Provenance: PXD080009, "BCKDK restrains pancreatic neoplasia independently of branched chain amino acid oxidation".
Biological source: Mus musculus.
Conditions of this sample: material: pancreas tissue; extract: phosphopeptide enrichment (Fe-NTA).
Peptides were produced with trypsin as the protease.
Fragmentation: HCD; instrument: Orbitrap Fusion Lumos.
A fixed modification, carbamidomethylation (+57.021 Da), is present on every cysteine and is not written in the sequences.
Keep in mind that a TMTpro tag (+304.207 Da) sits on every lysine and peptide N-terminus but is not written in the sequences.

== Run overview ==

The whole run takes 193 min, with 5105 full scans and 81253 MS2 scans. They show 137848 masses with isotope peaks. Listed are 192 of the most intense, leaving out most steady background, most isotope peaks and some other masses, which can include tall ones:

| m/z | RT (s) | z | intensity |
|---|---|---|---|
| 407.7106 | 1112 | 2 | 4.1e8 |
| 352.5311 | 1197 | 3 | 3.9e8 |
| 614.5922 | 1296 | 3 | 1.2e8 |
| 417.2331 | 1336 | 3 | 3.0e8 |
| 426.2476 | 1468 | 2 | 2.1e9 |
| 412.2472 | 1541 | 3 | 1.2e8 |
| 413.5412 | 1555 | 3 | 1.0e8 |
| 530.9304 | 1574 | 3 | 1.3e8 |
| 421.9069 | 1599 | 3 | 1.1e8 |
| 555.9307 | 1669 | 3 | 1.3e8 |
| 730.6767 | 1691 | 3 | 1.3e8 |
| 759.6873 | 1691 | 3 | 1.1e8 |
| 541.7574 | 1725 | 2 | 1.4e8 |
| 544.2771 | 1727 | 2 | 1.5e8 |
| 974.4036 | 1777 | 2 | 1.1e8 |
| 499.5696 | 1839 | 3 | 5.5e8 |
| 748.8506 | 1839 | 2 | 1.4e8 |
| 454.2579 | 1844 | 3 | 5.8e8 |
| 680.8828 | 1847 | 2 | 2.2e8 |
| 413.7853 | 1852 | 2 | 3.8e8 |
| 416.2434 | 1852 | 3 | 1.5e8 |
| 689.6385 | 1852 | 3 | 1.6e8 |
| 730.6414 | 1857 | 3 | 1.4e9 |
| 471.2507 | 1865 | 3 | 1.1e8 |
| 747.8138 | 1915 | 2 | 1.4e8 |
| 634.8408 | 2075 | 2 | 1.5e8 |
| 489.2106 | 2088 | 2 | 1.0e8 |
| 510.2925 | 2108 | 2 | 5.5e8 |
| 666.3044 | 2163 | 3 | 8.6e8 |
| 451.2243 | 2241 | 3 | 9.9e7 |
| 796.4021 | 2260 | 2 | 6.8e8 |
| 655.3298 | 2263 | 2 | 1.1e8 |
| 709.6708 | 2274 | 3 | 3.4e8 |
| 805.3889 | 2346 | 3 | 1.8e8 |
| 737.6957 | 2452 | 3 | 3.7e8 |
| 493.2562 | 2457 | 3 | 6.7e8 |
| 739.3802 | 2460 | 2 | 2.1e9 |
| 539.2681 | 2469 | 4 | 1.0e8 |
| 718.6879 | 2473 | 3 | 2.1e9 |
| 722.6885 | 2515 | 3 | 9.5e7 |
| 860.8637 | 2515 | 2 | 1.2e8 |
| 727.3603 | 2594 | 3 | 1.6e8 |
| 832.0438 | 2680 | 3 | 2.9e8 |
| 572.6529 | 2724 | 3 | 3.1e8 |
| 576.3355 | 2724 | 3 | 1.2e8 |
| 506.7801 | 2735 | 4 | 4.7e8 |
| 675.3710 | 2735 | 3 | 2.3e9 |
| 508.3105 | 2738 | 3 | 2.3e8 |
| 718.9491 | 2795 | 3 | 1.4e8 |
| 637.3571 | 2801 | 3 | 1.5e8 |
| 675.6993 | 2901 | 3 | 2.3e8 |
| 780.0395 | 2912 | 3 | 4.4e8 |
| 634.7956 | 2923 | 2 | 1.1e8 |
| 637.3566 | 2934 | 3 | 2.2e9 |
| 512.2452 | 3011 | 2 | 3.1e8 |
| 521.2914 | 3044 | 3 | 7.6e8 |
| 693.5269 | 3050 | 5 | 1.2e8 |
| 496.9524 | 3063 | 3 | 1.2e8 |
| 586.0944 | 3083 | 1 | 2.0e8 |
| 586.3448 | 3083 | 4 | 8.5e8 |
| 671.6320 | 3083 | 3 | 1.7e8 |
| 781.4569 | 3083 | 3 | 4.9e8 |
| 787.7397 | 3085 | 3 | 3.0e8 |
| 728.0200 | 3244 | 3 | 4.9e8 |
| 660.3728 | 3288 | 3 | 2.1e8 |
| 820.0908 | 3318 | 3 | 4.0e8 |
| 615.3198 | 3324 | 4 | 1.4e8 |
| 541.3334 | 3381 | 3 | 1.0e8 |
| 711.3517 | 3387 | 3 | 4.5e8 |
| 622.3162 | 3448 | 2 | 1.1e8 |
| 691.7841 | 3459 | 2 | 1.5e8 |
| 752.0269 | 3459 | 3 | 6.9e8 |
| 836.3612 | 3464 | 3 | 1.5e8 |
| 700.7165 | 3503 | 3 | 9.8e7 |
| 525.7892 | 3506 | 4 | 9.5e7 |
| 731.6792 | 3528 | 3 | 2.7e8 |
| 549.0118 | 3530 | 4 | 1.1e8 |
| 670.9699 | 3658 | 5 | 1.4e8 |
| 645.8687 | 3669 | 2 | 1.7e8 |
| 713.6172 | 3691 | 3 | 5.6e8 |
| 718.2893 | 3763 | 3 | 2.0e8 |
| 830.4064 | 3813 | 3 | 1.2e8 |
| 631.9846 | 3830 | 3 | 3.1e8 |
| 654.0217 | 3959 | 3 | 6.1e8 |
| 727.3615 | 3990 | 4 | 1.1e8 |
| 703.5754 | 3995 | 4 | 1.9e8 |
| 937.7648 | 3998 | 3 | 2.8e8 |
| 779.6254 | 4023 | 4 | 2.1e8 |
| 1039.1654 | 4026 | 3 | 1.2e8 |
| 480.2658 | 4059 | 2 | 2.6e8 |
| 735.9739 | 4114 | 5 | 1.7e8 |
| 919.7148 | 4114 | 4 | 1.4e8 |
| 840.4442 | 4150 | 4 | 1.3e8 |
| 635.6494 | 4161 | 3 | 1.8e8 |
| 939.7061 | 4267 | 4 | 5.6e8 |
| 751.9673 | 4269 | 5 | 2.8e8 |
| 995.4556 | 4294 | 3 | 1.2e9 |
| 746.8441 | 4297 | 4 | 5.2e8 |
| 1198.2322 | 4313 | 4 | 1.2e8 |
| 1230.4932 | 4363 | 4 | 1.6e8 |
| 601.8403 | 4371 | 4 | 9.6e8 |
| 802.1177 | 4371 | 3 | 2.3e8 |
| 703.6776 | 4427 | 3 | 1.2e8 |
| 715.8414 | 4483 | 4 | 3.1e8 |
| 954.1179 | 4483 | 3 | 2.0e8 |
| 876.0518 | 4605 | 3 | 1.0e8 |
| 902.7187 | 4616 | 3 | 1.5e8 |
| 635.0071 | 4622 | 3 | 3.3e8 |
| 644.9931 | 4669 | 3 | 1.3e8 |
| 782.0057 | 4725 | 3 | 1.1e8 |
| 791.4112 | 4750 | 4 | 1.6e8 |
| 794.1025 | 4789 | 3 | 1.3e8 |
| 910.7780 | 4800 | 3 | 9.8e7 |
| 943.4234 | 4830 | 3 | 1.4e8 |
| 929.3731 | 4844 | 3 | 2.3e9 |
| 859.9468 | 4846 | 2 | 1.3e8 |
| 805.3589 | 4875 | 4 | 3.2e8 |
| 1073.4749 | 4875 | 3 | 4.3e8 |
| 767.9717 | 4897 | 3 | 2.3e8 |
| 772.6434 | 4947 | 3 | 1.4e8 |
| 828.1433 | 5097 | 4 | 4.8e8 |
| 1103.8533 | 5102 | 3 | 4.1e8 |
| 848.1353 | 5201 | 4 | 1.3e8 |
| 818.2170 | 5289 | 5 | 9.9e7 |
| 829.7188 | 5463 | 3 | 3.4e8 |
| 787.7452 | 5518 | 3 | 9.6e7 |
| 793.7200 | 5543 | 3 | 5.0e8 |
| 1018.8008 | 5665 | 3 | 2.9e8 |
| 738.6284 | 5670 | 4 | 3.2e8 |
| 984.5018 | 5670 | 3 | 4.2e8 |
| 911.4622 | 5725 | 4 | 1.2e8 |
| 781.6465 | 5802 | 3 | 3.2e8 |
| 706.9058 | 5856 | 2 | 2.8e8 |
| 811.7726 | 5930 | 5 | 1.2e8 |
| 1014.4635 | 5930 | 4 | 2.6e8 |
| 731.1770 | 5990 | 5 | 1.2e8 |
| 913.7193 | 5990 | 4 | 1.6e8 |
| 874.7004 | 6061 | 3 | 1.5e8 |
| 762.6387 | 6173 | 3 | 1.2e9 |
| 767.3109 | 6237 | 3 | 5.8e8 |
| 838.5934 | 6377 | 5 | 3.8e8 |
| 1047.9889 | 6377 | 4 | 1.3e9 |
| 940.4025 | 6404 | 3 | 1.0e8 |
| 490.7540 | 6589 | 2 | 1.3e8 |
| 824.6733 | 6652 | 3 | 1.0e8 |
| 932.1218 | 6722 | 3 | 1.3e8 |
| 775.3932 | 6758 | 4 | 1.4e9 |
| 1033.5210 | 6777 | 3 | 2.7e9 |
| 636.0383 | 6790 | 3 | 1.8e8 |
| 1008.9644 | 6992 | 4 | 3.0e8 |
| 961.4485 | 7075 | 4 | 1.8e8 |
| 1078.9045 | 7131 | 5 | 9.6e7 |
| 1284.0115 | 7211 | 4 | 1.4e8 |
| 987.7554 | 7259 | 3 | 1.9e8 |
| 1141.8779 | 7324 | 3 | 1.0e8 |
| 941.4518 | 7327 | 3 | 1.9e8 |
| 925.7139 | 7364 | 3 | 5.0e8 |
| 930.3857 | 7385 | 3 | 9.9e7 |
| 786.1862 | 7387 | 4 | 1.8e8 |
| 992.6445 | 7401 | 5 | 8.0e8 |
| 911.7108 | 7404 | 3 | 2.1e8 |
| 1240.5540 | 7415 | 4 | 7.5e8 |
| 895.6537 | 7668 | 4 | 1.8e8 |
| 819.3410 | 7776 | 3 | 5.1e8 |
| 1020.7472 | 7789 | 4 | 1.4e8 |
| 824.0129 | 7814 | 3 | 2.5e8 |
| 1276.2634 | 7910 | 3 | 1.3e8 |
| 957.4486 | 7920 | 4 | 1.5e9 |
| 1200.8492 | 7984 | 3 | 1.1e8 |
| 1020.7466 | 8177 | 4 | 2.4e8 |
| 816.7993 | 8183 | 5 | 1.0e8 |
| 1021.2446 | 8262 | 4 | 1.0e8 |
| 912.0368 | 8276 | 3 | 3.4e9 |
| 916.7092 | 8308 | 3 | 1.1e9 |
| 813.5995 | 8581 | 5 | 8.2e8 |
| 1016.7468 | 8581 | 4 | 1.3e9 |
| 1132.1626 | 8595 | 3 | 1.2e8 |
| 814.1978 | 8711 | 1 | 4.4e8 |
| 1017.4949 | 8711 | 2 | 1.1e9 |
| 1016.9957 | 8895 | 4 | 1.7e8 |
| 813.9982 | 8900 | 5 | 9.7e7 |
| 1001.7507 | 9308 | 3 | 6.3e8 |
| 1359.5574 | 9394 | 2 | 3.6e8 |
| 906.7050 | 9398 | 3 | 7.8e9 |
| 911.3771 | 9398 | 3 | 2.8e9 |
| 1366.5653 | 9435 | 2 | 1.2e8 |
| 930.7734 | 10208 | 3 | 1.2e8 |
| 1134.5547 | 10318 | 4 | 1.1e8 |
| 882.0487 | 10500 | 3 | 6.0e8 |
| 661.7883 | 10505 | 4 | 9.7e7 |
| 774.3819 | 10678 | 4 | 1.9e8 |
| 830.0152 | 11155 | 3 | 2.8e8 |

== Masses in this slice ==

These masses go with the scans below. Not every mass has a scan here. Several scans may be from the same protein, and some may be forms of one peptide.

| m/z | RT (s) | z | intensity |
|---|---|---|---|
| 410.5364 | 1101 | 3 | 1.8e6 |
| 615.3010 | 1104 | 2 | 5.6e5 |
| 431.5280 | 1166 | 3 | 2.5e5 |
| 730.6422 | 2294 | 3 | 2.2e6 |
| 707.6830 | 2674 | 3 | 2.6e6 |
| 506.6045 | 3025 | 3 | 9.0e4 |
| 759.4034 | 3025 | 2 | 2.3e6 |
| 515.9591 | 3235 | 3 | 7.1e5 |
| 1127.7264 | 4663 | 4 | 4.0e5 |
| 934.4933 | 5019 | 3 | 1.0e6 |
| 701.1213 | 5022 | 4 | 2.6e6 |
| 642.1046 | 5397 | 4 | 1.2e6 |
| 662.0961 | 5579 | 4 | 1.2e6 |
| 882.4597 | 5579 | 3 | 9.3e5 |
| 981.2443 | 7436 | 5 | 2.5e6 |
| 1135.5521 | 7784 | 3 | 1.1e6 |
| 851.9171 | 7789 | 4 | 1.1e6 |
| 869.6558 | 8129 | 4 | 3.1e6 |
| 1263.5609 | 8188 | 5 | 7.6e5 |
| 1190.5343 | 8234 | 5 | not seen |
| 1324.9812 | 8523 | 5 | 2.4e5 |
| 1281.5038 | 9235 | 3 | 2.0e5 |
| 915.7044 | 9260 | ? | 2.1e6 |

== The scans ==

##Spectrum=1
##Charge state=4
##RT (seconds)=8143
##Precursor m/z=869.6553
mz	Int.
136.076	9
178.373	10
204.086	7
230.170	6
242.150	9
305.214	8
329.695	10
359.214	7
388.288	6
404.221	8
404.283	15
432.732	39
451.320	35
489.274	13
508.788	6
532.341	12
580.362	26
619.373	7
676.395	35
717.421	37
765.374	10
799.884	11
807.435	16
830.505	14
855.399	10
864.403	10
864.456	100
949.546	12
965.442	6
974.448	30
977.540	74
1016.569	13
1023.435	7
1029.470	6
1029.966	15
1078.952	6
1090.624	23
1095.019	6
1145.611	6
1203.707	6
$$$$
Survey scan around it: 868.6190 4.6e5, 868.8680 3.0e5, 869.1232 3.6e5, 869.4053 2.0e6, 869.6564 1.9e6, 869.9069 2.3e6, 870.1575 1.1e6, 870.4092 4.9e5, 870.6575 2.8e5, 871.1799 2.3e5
Matched peaks: y1 at 451.320, y2 at 580.362, y3 at 717.421, y3++ at 359.214, y4 at 830.505, y6 at 1016.569, y6++ at 508.788, y7 at 1145.611, b1 at 404.283, b2 at 532.341, b3 at 619.373, b4 at 676.395, b5 at 807.435, b6 at 864.456, b7 at 977.540, b8 at 1090.624, b9 at 1203.707, y11-H3PO4++ at 765.374, y15-H3PO4++ at 1023.435, a7 at 949.546, internal LQ at 242.150, imm(Y) at 136.076, intact tag at 305.214
Leading candidate: VQSGMGLILQGYES[+79.9663]GS[+79.9663]EEEGEIHEK as its M+1 isotope
Confidence: 0.80
Other possibilities: VQSGMGLILQGY[+79.9663]ESGS[+79.9663]EEEGEIHEK as its M+1 isotope (prob. 0.15)
The site of the modification is ambiguous.
Source protein: Serine/threonine-protein kinase PRP4 homolog (Prp4k, Q61136)

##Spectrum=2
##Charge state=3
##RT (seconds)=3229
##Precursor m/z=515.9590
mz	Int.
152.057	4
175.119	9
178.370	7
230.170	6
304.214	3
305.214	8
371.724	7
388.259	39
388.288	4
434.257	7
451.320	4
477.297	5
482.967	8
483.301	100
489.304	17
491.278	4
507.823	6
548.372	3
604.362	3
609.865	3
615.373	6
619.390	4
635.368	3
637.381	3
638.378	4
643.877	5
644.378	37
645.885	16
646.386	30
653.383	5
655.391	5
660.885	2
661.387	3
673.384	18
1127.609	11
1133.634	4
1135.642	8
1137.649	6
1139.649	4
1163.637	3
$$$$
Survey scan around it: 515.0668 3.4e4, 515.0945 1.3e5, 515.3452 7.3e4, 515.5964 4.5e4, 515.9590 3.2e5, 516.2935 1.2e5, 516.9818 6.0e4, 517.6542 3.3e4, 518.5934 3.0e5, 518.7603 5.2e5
Matched peaks: y1 at 175.119, y2++ at 304.214, y4++ at 388.259, b1 at 434.257, b2 at 491.278, b3 at 604.362, y7-H3PO4++ at 507.823, b4-H3PO4 at 673.384, parent-H3PO4+++ at 483.301, intact tag at 305.214
Leading candidate: EGLS[+79.9663]PAKR
Confidence: 0.99
Other possibilities: -
Source protein: Serine/threonine-protein kinase PRP4 homolog (Prp4k, Q61136)

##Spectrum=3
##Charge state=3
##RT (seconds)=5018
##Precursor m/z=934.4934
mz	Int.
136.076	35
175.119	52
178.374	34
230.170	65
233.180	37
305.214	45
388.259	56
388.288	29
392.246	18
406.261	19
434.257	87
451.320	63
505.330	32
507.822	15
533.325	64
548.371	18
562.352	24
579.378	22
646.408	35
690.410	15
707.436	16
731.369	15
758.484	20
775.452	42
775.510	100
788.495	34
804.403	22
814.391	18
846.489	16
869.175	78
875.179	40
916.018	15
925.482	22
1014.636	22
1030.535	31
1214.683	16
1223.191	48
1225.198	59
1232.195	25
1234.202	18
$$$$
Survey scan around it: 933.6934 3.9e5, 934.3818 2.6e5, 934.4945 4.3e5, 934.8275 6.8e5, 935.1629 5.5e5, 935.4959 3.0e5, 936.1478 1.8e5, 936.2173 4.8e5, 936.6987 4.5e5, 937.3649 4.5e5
Compared with scan 2, the neutral mass is about 1255.60 Da heavier. The peaks in common include scan 2's b1, y1 and y4++.
Matched peaks: y1 at 175.119, y4 at 775.510, y4++ at 388.259, b1 at 434.257, b2 at 533.325, b3 at 646.408, b4 at 775.452, b5 at 846.489, y4-NH3 at 758.484, y5-NH3 at 925.482, y7-H3PO4 at 1014.636, y7-H3PO4++ at 507.822, y9-H3PO4++ at 788.495, b7-H3PO4 at 1030.535, a1 at 406.261, a2 at 505.330, internal KE at 562.352, intact tag at 305.214
Leading candidate: EVIEAS[+79.9663]DKEGLS[+79.9663]PAKR
Confidence: 0.99
Other possibilities: -
Source protein: Serine/threonine-protein kinase PRP4 homolog (Prp4k, Q61136)

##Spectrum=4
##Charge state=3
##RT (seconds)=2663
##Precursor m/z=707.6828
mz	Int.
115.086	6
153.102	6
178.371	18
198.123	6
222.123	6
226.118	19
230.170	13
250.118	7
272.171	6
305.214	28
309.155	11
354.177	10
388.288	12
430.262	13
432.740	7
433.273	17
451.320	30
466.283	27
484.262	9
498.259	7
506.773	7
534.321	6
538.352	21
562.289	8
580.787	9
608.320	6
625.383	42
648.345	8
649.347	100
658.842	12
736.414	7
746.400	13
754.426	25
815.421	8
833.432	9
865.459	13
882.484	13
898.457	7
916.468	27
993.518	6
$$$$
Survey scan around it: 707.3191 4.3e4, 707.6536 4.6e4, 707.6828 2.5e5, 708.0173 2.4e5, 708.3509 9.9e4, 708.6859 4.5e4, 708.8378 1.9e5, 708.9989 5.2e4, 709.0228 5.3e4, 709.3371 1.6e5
Matched peaks: y1 at 451.320, y2 at 538.352, y3 at 625.383, y4 at 754.426, y5 at 882.484, b1 at 433.273, b2 at 534.321, b3 at 649.347, b4 at 746.400, b5 at 833.432, y4-H2O at 736.414, y5-NH3 at 865.459, y5-H2O++ at 432.740, y6-NH3 at 993.518, b5-H2O at 815.421, b6-H3PO4 at 916.468, internal PQ-CO at 198.123, internal PQ at 226.118, internal PQQ at 354.177, intact tag at 305.214
Leading candidate: QTDPST[+79.9663]PQQESSK
Confidence: 0.95
Other possibilities: -
Source protein: Cyclin-dependent kinase 13 (Cdk13, Q69ZA1)

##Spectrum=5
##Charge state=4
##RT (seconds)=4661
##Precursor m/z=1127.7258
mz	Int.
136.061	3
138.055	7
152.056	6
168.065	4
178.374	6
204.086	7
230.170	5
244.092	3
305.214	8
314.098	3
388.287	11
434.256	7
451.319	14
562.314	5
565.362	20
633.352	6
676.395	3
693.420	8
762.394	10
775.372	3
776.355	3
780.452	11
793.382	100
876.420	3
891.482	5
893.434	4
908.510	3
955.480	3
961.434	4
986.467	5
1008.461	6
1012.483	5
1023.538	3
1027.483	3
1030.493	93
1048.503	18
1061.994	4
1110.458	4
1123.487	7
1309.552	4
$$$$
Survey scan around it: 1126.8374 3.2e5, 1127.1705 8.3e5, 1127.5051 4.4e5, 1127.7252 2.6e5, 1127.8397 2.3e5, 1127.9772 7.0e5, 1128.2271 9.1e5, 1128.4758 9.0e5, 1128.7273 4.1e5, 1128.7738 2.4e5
Matched peaks: y1 at 451.319, y2 at 565.362, y3 at 693.420, y4 at 780.452, y5 at 908.510, y6 at 1023.538, b1 at 434.256, b2 at 562.314, b3 at 633.352, b4 at 762.394, b5 at 893.434, b6 at 1008.461, b7 at 1123.487, b9 at 1309.552, y3-NH3 at 676.395, y5-NH3 at 891.482, b13-H3PO4++ at 1027.483, intact tag at 305.214
Leading candidate: EQAEMDDADNS[+79.9663]EKS[+79.9663]VNEENGEVS[+79.9663]EDQSQNK
Confidence: 0.90
Other possibilities: -
Source protein: Serine/threonine-protein kinase PRP4 homolog (Prp4k, Q61136)

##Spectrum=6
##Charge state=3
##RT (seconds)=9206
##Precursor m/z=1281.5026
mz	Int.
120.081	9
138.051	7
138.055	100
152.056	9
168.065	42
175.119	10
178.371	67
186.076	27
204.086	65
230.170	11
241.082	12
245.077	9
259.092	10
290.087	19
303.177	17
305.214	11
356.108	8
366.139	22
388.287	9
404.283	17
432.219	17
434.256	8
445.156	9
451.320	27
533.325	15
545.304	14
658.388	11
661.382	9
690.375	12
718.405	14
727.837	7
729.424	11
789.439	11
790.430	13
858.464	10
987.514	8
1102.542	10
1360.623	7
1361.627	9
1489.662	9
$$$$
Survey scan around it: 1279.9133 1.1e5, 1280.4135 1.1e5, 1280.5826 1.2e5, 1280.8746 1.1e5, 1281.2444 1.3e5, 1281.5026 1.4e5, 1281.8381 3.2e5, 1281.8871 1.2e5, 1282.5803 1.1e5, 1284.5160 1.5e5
Matched peaks: y1 at 175.119, y2 at 303.177, y3 at 432.219, y4 at 545.304, y5 at 658.388, y6 at 729.424, y7 at 858.464, y8 at 987.514, y9 at 1102.542, y11 at 1360.623, y12 at 1489.662, b1 at 404.283, b2 at 533.325, b3 at 661.382, b4 at 790.430, internal DEEA at 445.156, imm(F) at 120.081, intact tag at 305.214, y11 13C at 1361.627
Leading candidate: VEQES[+79.9663]S[+79.9663]S[+79.9663]DDNLEDFDVEEEDEEALIEQR
Confidence: 0.85
Other possibilities: -
Source protein: Serine/threonine-protein kinase PRP4 homolog (Prp4k, Q61136)

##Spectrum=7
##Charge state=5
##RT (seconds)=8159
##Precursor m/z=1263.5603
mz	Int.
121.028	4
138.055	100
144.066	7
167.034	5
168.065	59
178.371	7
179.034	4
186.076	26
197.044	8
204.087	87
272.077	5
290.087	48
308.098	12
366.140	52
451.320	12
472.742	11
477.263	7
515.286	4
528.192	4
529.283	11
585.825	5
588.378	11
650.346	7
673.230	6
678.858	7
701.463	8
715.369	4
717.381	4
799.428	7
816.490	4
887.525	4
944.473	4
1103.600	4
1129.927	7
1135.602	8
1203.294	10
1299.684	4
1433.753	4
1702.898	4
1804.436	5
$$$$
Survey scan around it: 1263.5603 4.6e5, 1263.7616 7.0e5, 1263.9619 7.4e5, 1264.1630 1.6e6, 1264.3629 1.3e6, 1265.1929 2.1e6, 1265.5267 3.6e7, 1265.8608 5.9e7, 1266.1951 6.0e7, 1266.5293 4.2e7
Matched peaks: y1 at 451.320, y2 at 588.378, y3 at 701.463, y4 at 816.490, y5 at 887.525, y7 at 1103.600, y10 at 1433.753, y10++ at 717.381, b2 at 477.263, b4 at 715.369, b6 at 944.473, b6++ at 472.742, b7++ at 529.283, b8++ at 585.825, b9 at 1299.684, b9++ at 650.346, b10++ at 678.858, b12++ at 799.428, HexNAc fragment oxonium at 138.055, HexNAc fragment oxonium at 144.066, HexNAc-2H2O oxonium at 168.065, HexNAc-H2O oxonium at 186.076, HexNAc oxonium at 204.087, NeuGc-H2O oxonium at 290.087, NeuGc oxonium at 308.098, HexHexNAc oxonium at 366.140, Hex2HexNAc oxonium at 528.192, Y0+++ at 1135.602, Y1+++ at 1203.294, Y0++ at 1702.898, Y1++ at 1804.436
Leading candidate: GDTHTQILEGLQFN[+2908.9848]LTQTSEADIHK
Confidence: 0.90
Other possibilities: -
Source protein: Alpha-1-antitrypsin 1-1 (Serpina1a, P07758) (or a close relative)

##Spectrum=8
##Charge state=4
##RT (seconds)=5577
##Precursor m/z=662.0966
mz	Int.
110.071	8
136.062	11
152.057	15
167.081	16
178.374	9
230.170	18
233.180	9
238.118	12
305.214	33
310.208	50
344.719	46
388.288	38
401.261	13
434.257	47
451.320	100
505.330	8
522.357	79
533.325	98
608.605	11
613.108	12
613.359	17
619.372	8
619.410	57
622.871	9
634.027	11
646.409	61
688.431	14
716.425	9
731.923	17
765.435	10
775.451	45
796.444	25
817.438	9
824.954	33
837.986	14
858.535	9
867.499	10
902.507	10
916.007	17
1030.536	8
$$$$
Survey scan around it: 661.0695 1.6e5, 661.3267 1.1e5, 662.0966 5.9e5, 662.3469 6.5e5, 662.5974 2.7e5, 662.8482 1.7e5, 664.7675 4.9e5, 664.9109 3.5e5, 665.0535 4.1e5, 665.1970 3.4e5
Relative to scan 3, this peptide measures about 156.10 Da lighter. Shared peaks include scan 3's b1, b2, b3 and b4. Moved by the same mass, divided by the ion's charge: that scan's y4 to 619.410 (y3 here), y4++ to 310.208 (y3++ here).
Matched peaks: y1 at 451.320, y2 at 522.357, y3 at 619.410, y3++ at 310.208, b1 at 434.257, b2 at 533.325, b3 at 646.409, b4 at 775.451, y4-H3PO4 at 688.431, y4-H3PO4++ at 344.719, y5-H3PO4++ at 401.261, y6-H3PO4 at 858.535, b7-H3PO4 at 1030.536, b8-H3PO4++ at 731.923, b9-H3PO4++ at 796.444, b10-H3PO4++ at 824.954, a2 at 505.330, internal KEG at 619.372, intact tag at 305.214
Leading candidate: EVIEAS[+79.9663]DKEGLS[+79.9663]PAK
Confidence: 0.99
Other possibilities: -
Source protein: Serine/threonine-protein kinase PRP4 homolog (Prp4k, Q61136)

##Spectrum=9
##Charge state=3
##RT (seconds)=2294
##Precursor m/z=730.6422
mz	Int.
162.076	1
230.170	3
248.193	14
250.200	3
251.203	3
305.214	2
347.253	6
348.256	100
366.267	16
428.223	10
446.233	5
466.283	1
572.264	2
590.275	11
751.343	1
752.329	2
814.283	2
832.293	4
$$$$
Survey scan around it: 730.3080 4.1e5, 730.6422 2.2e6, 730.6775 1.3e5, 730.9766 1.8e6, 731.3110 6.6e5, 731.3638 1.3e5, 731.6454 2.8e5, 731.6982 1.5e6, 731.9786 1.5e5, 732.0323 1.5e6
Matched peaks: none made
Leading candidate: no confident match

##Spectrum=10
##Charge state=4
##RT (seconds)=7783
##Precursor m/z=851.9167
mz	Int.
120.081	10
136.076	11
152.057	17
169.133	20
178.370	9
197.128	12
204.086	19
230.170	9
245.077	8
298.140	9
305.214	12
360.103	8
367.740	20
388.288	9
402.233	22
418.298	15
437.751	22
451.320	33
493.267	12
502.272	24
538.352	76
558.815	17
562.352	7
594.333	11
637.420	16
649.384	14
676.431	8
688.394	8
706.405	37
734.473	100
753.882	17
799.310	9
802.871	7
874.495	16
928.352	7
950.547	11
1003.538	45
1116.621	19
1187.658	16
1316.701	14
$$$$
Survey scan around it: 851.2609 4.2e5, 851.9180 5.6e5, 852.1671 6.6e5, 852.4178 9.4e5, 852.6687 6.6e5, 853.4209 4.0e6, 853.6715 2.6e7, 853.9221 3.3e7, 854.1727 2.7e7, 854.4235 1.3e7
Matched peaks: y1 at 451.320, y2 at 538.352, y3 at 637.420, y4 at 734.473, y4++ at 367.740, y6 at 950.547, b1 at 418.298, b3 at 562.352, b4 at 649.384, b5 at 706.405, b7 at 874.495, b8 at 1003.538, b9 at 1116.621, b10 at 1187.658, b11 at 1316.701, b5-H2O at 688.394, internal PV-CO at 169.133, internal PV at 197.128, internal ED at 245.077, internal PAE at 298.140, internal EDD at 360.103, intact tag at 305.214
Leading candidate: LSGSGPAELAELS[+79.9663]AGEDDELESEPVSK
Confidence: 0.95
Other possibilities: -
Source protein: ArhGAP9 (Arhgap9, Q1HDU4)

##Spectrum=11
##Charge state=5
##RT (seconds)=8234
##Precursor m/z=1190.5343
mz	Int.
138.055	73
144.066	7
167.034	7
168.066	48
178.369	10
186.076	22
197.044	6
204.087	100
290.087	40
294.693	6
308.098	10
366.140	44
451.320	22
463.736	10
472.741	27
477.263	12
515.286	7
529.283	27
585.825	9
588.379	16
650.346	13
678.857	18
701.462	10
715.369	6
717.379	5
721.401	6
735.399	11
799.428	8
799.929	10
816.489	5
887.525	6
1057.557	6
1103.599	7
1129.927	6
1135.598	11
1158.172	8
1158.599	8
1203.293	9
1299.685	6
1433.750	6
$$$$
Matched peaks: y1 at 451.320, y2 at 588.379, y2++ at 294.693, y3 at 701.462, y4 at 816.489, y5 at 887.525, y7 at 1103.599, y10 at 1433.750, y10++ at 717.379, b2 at 477.263, b4 at 715.369, b6++ at 472.741, b7 at 1057.557, b7++ at 529.283, b8++ at 585.825, b9 at 1299.685, b9++ at 650.346, b10++ at 678.857, b11++ at 735.399, b12++ at 799.428, b6-H2O++ at 463.736, HexNAc fragment oxonium at 138.055, HexNAc fragment oxonium at 144.066, HexNAc-2H2O oxonium at 168.066, HexNAc-H2O oxonium at 186.076, HexNAc oxonium at 204.087, NeuGc-H2O oxonium at 290.087, NeuGc oxonium at 308.098, HexHexNAc oxonium at 366.140, Y0+++ at 1135.598, Y1+++ at 1203.293, b12++ 13C at 799.929
Leading candidate: GDTHTQILEGLQFN[+2543.8526]LTQTSEADIHK
Confidence: 0.90
Other possibilities: -
Source protein: Alpha-1-antitrypsin 1-1 (Serpina1a, P07758) (or a close relative)

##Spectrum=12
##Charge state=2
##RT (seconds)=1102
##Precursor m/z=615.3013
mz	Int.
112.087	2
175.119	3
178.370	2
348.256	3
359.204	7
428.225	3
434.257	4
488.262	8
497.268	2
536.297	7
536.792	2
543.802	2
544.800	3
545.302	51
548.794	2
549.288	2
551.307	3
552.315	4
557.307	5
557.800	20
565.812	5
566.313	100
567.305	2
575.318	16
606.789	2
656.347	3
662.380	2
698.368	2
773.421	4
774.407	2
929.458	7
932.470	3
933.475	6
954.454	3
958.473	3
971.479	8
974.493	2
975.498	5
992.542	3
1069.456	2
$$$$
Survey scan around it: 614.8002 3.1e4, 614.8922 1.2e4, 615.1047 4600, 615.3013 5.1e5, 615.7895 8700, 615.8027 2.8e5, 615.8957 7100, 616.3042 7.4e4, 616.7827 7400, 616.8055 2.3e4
Matched peaks: y1 at 175.119, y3 at 359.204, b1 at 434.257, y4-H3PO4 at 428.225, y6-H3PO4 at 698.368, b4-H3PO4 at 773.421, parent-H3PO4++ at 566.313, parent-NH3++ at 606.789, imm(R-NH3) at 112.087
Leading candidate: ENRS[+79.9663]PSR
Confidence: 0.95
Other possibilities: -
Source protein: Serine/threonine-protein kinase PRP4 homolog (Prp4k, Q61136)

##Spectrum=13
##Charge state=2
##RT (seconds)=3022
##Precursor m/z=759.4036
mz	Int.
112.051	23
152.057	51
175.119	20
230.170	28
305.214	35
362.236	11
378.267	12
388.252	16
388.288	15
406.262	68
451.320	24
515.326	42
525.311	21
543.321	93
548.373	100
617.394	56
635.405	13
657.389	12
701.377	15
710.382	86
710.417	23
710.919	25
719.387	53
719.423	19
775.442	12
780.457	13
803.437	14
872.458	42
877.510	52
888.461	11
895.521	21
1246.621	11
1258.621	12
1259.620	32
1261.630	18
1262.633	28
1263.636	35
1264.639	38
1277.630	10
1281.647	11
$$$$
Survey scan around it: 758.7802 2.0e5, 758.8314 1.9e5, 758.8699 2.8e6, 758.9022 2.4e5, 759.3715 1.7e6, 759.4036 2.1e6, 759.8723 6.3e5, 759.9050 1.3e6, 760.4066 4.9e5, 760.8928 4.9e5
Matched peaks: y1 at 451.320, y2 at 548.373, b1 at 406.262, b2 at 543.321, b4 at 803.437, y3-H3PO4 at 617.394, y4-H3PO4 at 780.457, y5-H3PO4 at 877.510, b2-H2O at 525.311, b5-H3PO4 at 872.458, a1 at 378.267, a2 at 515.326, a4 at 775.442, parent-H3PO4++ at 710.417, intact tag at 305.214, parent-H3PO4++ 13C at 710.919
Leading candidate: THPYS[+79.9663]PK
Confidence: 0.99
Other possibilities: -
Source protein: Upstream stimulatory factor 1 (Usf1, Q61069) (or a close relative)

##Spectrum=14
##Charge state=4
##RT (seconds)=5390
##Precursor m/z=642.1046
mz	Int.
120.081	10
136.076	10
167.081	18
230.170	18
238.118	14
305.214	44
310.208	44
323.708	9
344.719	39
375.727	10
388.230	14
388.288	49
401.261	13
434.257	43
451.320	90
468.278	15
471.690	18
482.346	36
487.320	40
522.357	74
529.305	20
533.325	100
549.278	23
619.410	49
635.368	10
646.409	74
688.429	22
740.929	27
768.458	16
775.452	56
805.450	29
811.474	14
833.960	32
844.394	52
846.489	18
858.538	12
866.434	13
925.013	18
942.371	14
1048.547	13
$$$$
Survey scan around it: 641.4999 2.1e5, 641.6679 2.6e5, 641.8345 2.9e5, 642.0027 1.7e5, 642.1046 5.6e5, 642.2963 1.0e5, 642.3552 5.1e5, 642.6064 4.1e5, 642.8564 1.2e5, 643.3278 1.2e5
Against scan 8, the neutral mass is about 79.97 Da lighter. Recurring here: scan 8's b1, b2, b3, b4, y1, y2, y3 and y3++.
Matched peaks: y1 at 451.320, y2 at 522.357, y3 at 619.410, y3++ at 310.208, b1 at 434.257, b2 at 533.325, b3 at 646.409, b4 at 775.452, b5 at 846.489, b7 at 1048.547, b8++ at 740.929, b9++ at 805.450, b10++ at 833.960, y4-H3PO4 at 688.429, y4-H3PO4++ at 344.719, y5-H3PO4++ at 401.261, y6-H3PO4 at 858.538, y10-H3PO4++ at 811.474, b12-H3PO4++ at 925.013, internal SDK at 635.368, intact tag at 305.214
Leading candidate: EVIEASDKEGLS[+79.9663]PAK
Confidence: 0.99
Other possibilities: -
Source protein: Serine/threonine-protein kinase PRP4 homolog (Prp4k, Q61136)

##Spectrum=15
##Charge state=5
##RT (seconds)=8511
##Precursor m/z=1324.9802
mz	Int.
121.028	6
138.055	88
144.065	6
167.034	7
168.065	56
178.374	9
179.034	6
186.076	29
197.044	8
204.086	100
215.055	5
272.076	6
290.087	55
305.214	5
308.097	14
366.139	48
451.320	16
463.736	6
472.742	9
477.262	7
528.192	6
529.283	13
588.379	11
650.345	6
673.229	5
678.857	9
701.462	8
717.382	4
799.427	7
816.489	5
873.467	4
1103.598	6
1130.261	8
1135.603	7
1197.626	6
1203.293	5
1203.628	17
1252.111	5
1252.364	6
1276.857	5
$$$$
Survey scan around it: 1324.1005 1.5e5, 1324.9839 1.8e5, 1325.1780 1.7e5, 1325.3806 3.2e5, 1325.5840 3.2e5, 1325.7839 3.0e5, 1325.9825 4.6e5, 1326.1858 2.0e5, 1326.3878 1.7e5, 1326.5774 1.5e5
Matched peaks: y1 at 451.320, y2 at 588.379, y3 at 701.462, y4 at 816.489, y7 at 1103.598, y10++ at 717.382, b2 at 477.262, b6++ at 472.742, b7++ at 529.283, b9++ at 650.345, b10++ at 678.857, b12++ at 799.427, b6-H2O++ at 463.736, HexNAc fragment oxonium at 138.055, HexNAc fragment oxonium at 144.065, HexNAc-2H2O oxonium at 168.065, HexNAc-H2O oxonium at 186.076, HexNAc oxonium at 204.086, NeuGc-H2O oxonium at 290.087, NeuGc oxonium at 308.097, HexHexNAc oxonium at 366.139, Hex2HexNAc oxonium at 528.192, Y0+++ at 1135.603, Y1+++ at 1203.293, intact tag at 305.214, Y1+++ 13C at 1203.628
Leading candidate: GDTHTQILEGLQFN[+3216.0751]LTQTSEADIHK
Confidence: 0.90
Other possibilities: -
Source protein: Alpha-1-antitrypsin 1-1 (Serpina1a, P07758) (or a close relative)

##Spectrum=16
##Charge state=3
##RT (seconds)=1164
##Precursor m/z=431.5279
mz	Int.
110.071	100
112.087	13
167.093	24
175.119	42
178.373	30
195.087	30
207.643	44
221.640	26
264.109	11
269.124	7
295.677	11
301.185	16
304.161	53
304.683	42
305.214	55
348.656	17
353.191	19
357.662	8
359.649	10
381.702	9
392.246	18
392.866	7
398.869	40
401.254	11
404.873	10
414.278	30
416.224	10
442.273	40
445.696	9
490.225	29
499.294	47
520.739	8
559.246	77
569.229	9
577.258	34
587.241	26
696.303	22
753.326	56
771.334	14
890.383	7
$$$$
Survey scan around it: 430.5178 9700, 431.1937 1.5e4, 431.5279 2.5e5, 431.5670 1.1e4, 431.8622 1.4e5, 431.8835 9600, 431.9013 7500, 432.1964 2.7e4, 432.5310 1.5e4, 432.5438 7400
Matched peaks: y1 at 175.119, y2 at 304.161, y4 at 490.225, b1 at 442.273, b1++ at 221.640, b2 at 499.294, y5-H3PO4 at 559.246, y6-H3PO4 at 696.303, y6-H3PO4++ at 348.656, y7-H3PO4 at 753.326, b4-H3PO4++ at 353.191, b5-H3PO4++ at 381.702, a1 at 414.278, parent-H3PO4+++ at 398.869, internal GH-CO at 167.093, internal GH at 195.087, imm(H) at 110.071, imm(R-NH3) at 112.087, intact tag at 305.214
Leading candidate: HGHS[+79.9663]GEER
Confidence: 0.99
Other possibilities: -
Source protein: Cyclin-dependent kinase 13 (Cdk13, Q69ZA1)

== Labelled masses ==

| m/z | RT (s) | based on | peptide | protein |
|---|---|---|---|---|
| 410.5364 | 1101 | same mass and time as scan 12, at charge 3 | ENRS[+79.9663]PSR | Prp4k |
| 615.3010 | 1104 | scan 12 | ENRS[+79.9663]PSR | Prp4k |
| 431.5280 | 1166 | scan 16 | HGHS[+79.9663]GEER | Cdk13 |
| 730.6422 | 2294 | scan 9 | not assigned | - |
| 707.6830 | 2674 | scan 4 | QTDPST[+79.9663]PQQESSK | Cdk13 |
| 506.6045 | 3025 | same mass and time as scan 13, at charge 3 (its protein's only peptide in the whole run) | THPYS[+79.9663]PK | Usf1 (or a close relative) (rests on one peptide) |
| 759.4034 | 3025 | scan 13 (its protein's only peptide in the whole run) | THPYS[+79.9663]PK | Usf1 (or a close relative) (rests on one peptide) |
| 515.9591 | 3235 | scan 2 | EGLS[+79.9663]PAKR | Prp4k |
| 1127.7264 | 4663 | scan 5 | EQAEMDDADNS[+79.9663]EKS[+79.9663]VNEENGEVS[+79.9663]EDQSQNK | Prp4k |
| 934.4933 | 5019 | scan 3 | EVIEAS[+79.9663]DKEGLS[+79.9663]PAKR | Prp4k |
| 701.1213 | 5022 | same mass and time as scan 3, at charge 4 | EVIEAS[+79.9663]DKEGLS[+79.9663]PAKR | Prp4k |
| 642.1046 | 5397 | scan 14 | EVIEASDKEGLS[+79.9663]PAK | Prp4k |
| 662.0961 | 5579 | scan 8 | EVIEAS[+79.9663]DKEGLS[+79.9663]PAK | Prp4k |
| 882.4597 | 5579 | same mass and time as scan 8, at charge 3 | EVIEAS[+79.9663]DKEGLS[+79.9663]PAK | Prp4k |
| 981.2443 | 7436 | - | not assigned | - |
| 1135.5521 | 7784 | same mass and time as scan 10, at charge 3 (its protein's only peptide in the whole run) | LSGSGPAELAELS[+79.9663]AGEDDELESEPVSK | Arhgap9 (rests on one peptide) |
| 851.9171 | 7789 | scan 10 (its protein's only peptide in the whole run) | LSGSGPAELAELS[+79.9663]AGEDDELESEPVSK | Arhgap9 (rests on one peptide) |
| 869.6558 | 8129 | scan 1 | VQSGMGLILQGYES[+79.9663]GS[+79.9663]EEEGEIHEK as its M+1 isotope (site uncertain) | Prp4k |
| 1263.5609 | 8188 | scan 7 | GDTHTQILEGLQFN[+2908.9848]LTQTSEADIHK | Serpina1a (or a close relative) |
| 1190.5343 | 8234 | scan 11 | GDTHTQILEGLQFN[+2543.8526]LTQTSEADIHK | Serpina1a (or a close relative) |
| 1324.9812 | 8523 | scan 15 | GDTHTQILEGLQFN[+3216.0751]LTQTSEADIHK | Serpina1a (or a close relative) |
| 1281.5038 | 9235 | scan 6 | VEQES[+79.9663]S[+79.9663]S[+79.9663]DDNLEDFDVEEEDEEALIEQR | Prp4k |
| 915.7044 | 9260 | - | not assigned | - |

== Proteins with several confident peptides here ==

- Scans 1, 2, 3, 5, 6, 8, 12 and 14: 7 peptides of Serine/threonine-protein kinase PRP4 homolog (Prp4k, Q61136). These scans cover residues 11-40, 83-98, 130-154, 338-344 and 514-541 of its 1007 residues.
- Scans 4 and 16: 2 peptides of Cyclin-dependent kinase 13 (Cdk13, Q69ZA1). These scans cover residues 235-242 and 1142-1154 of its 1511 residues.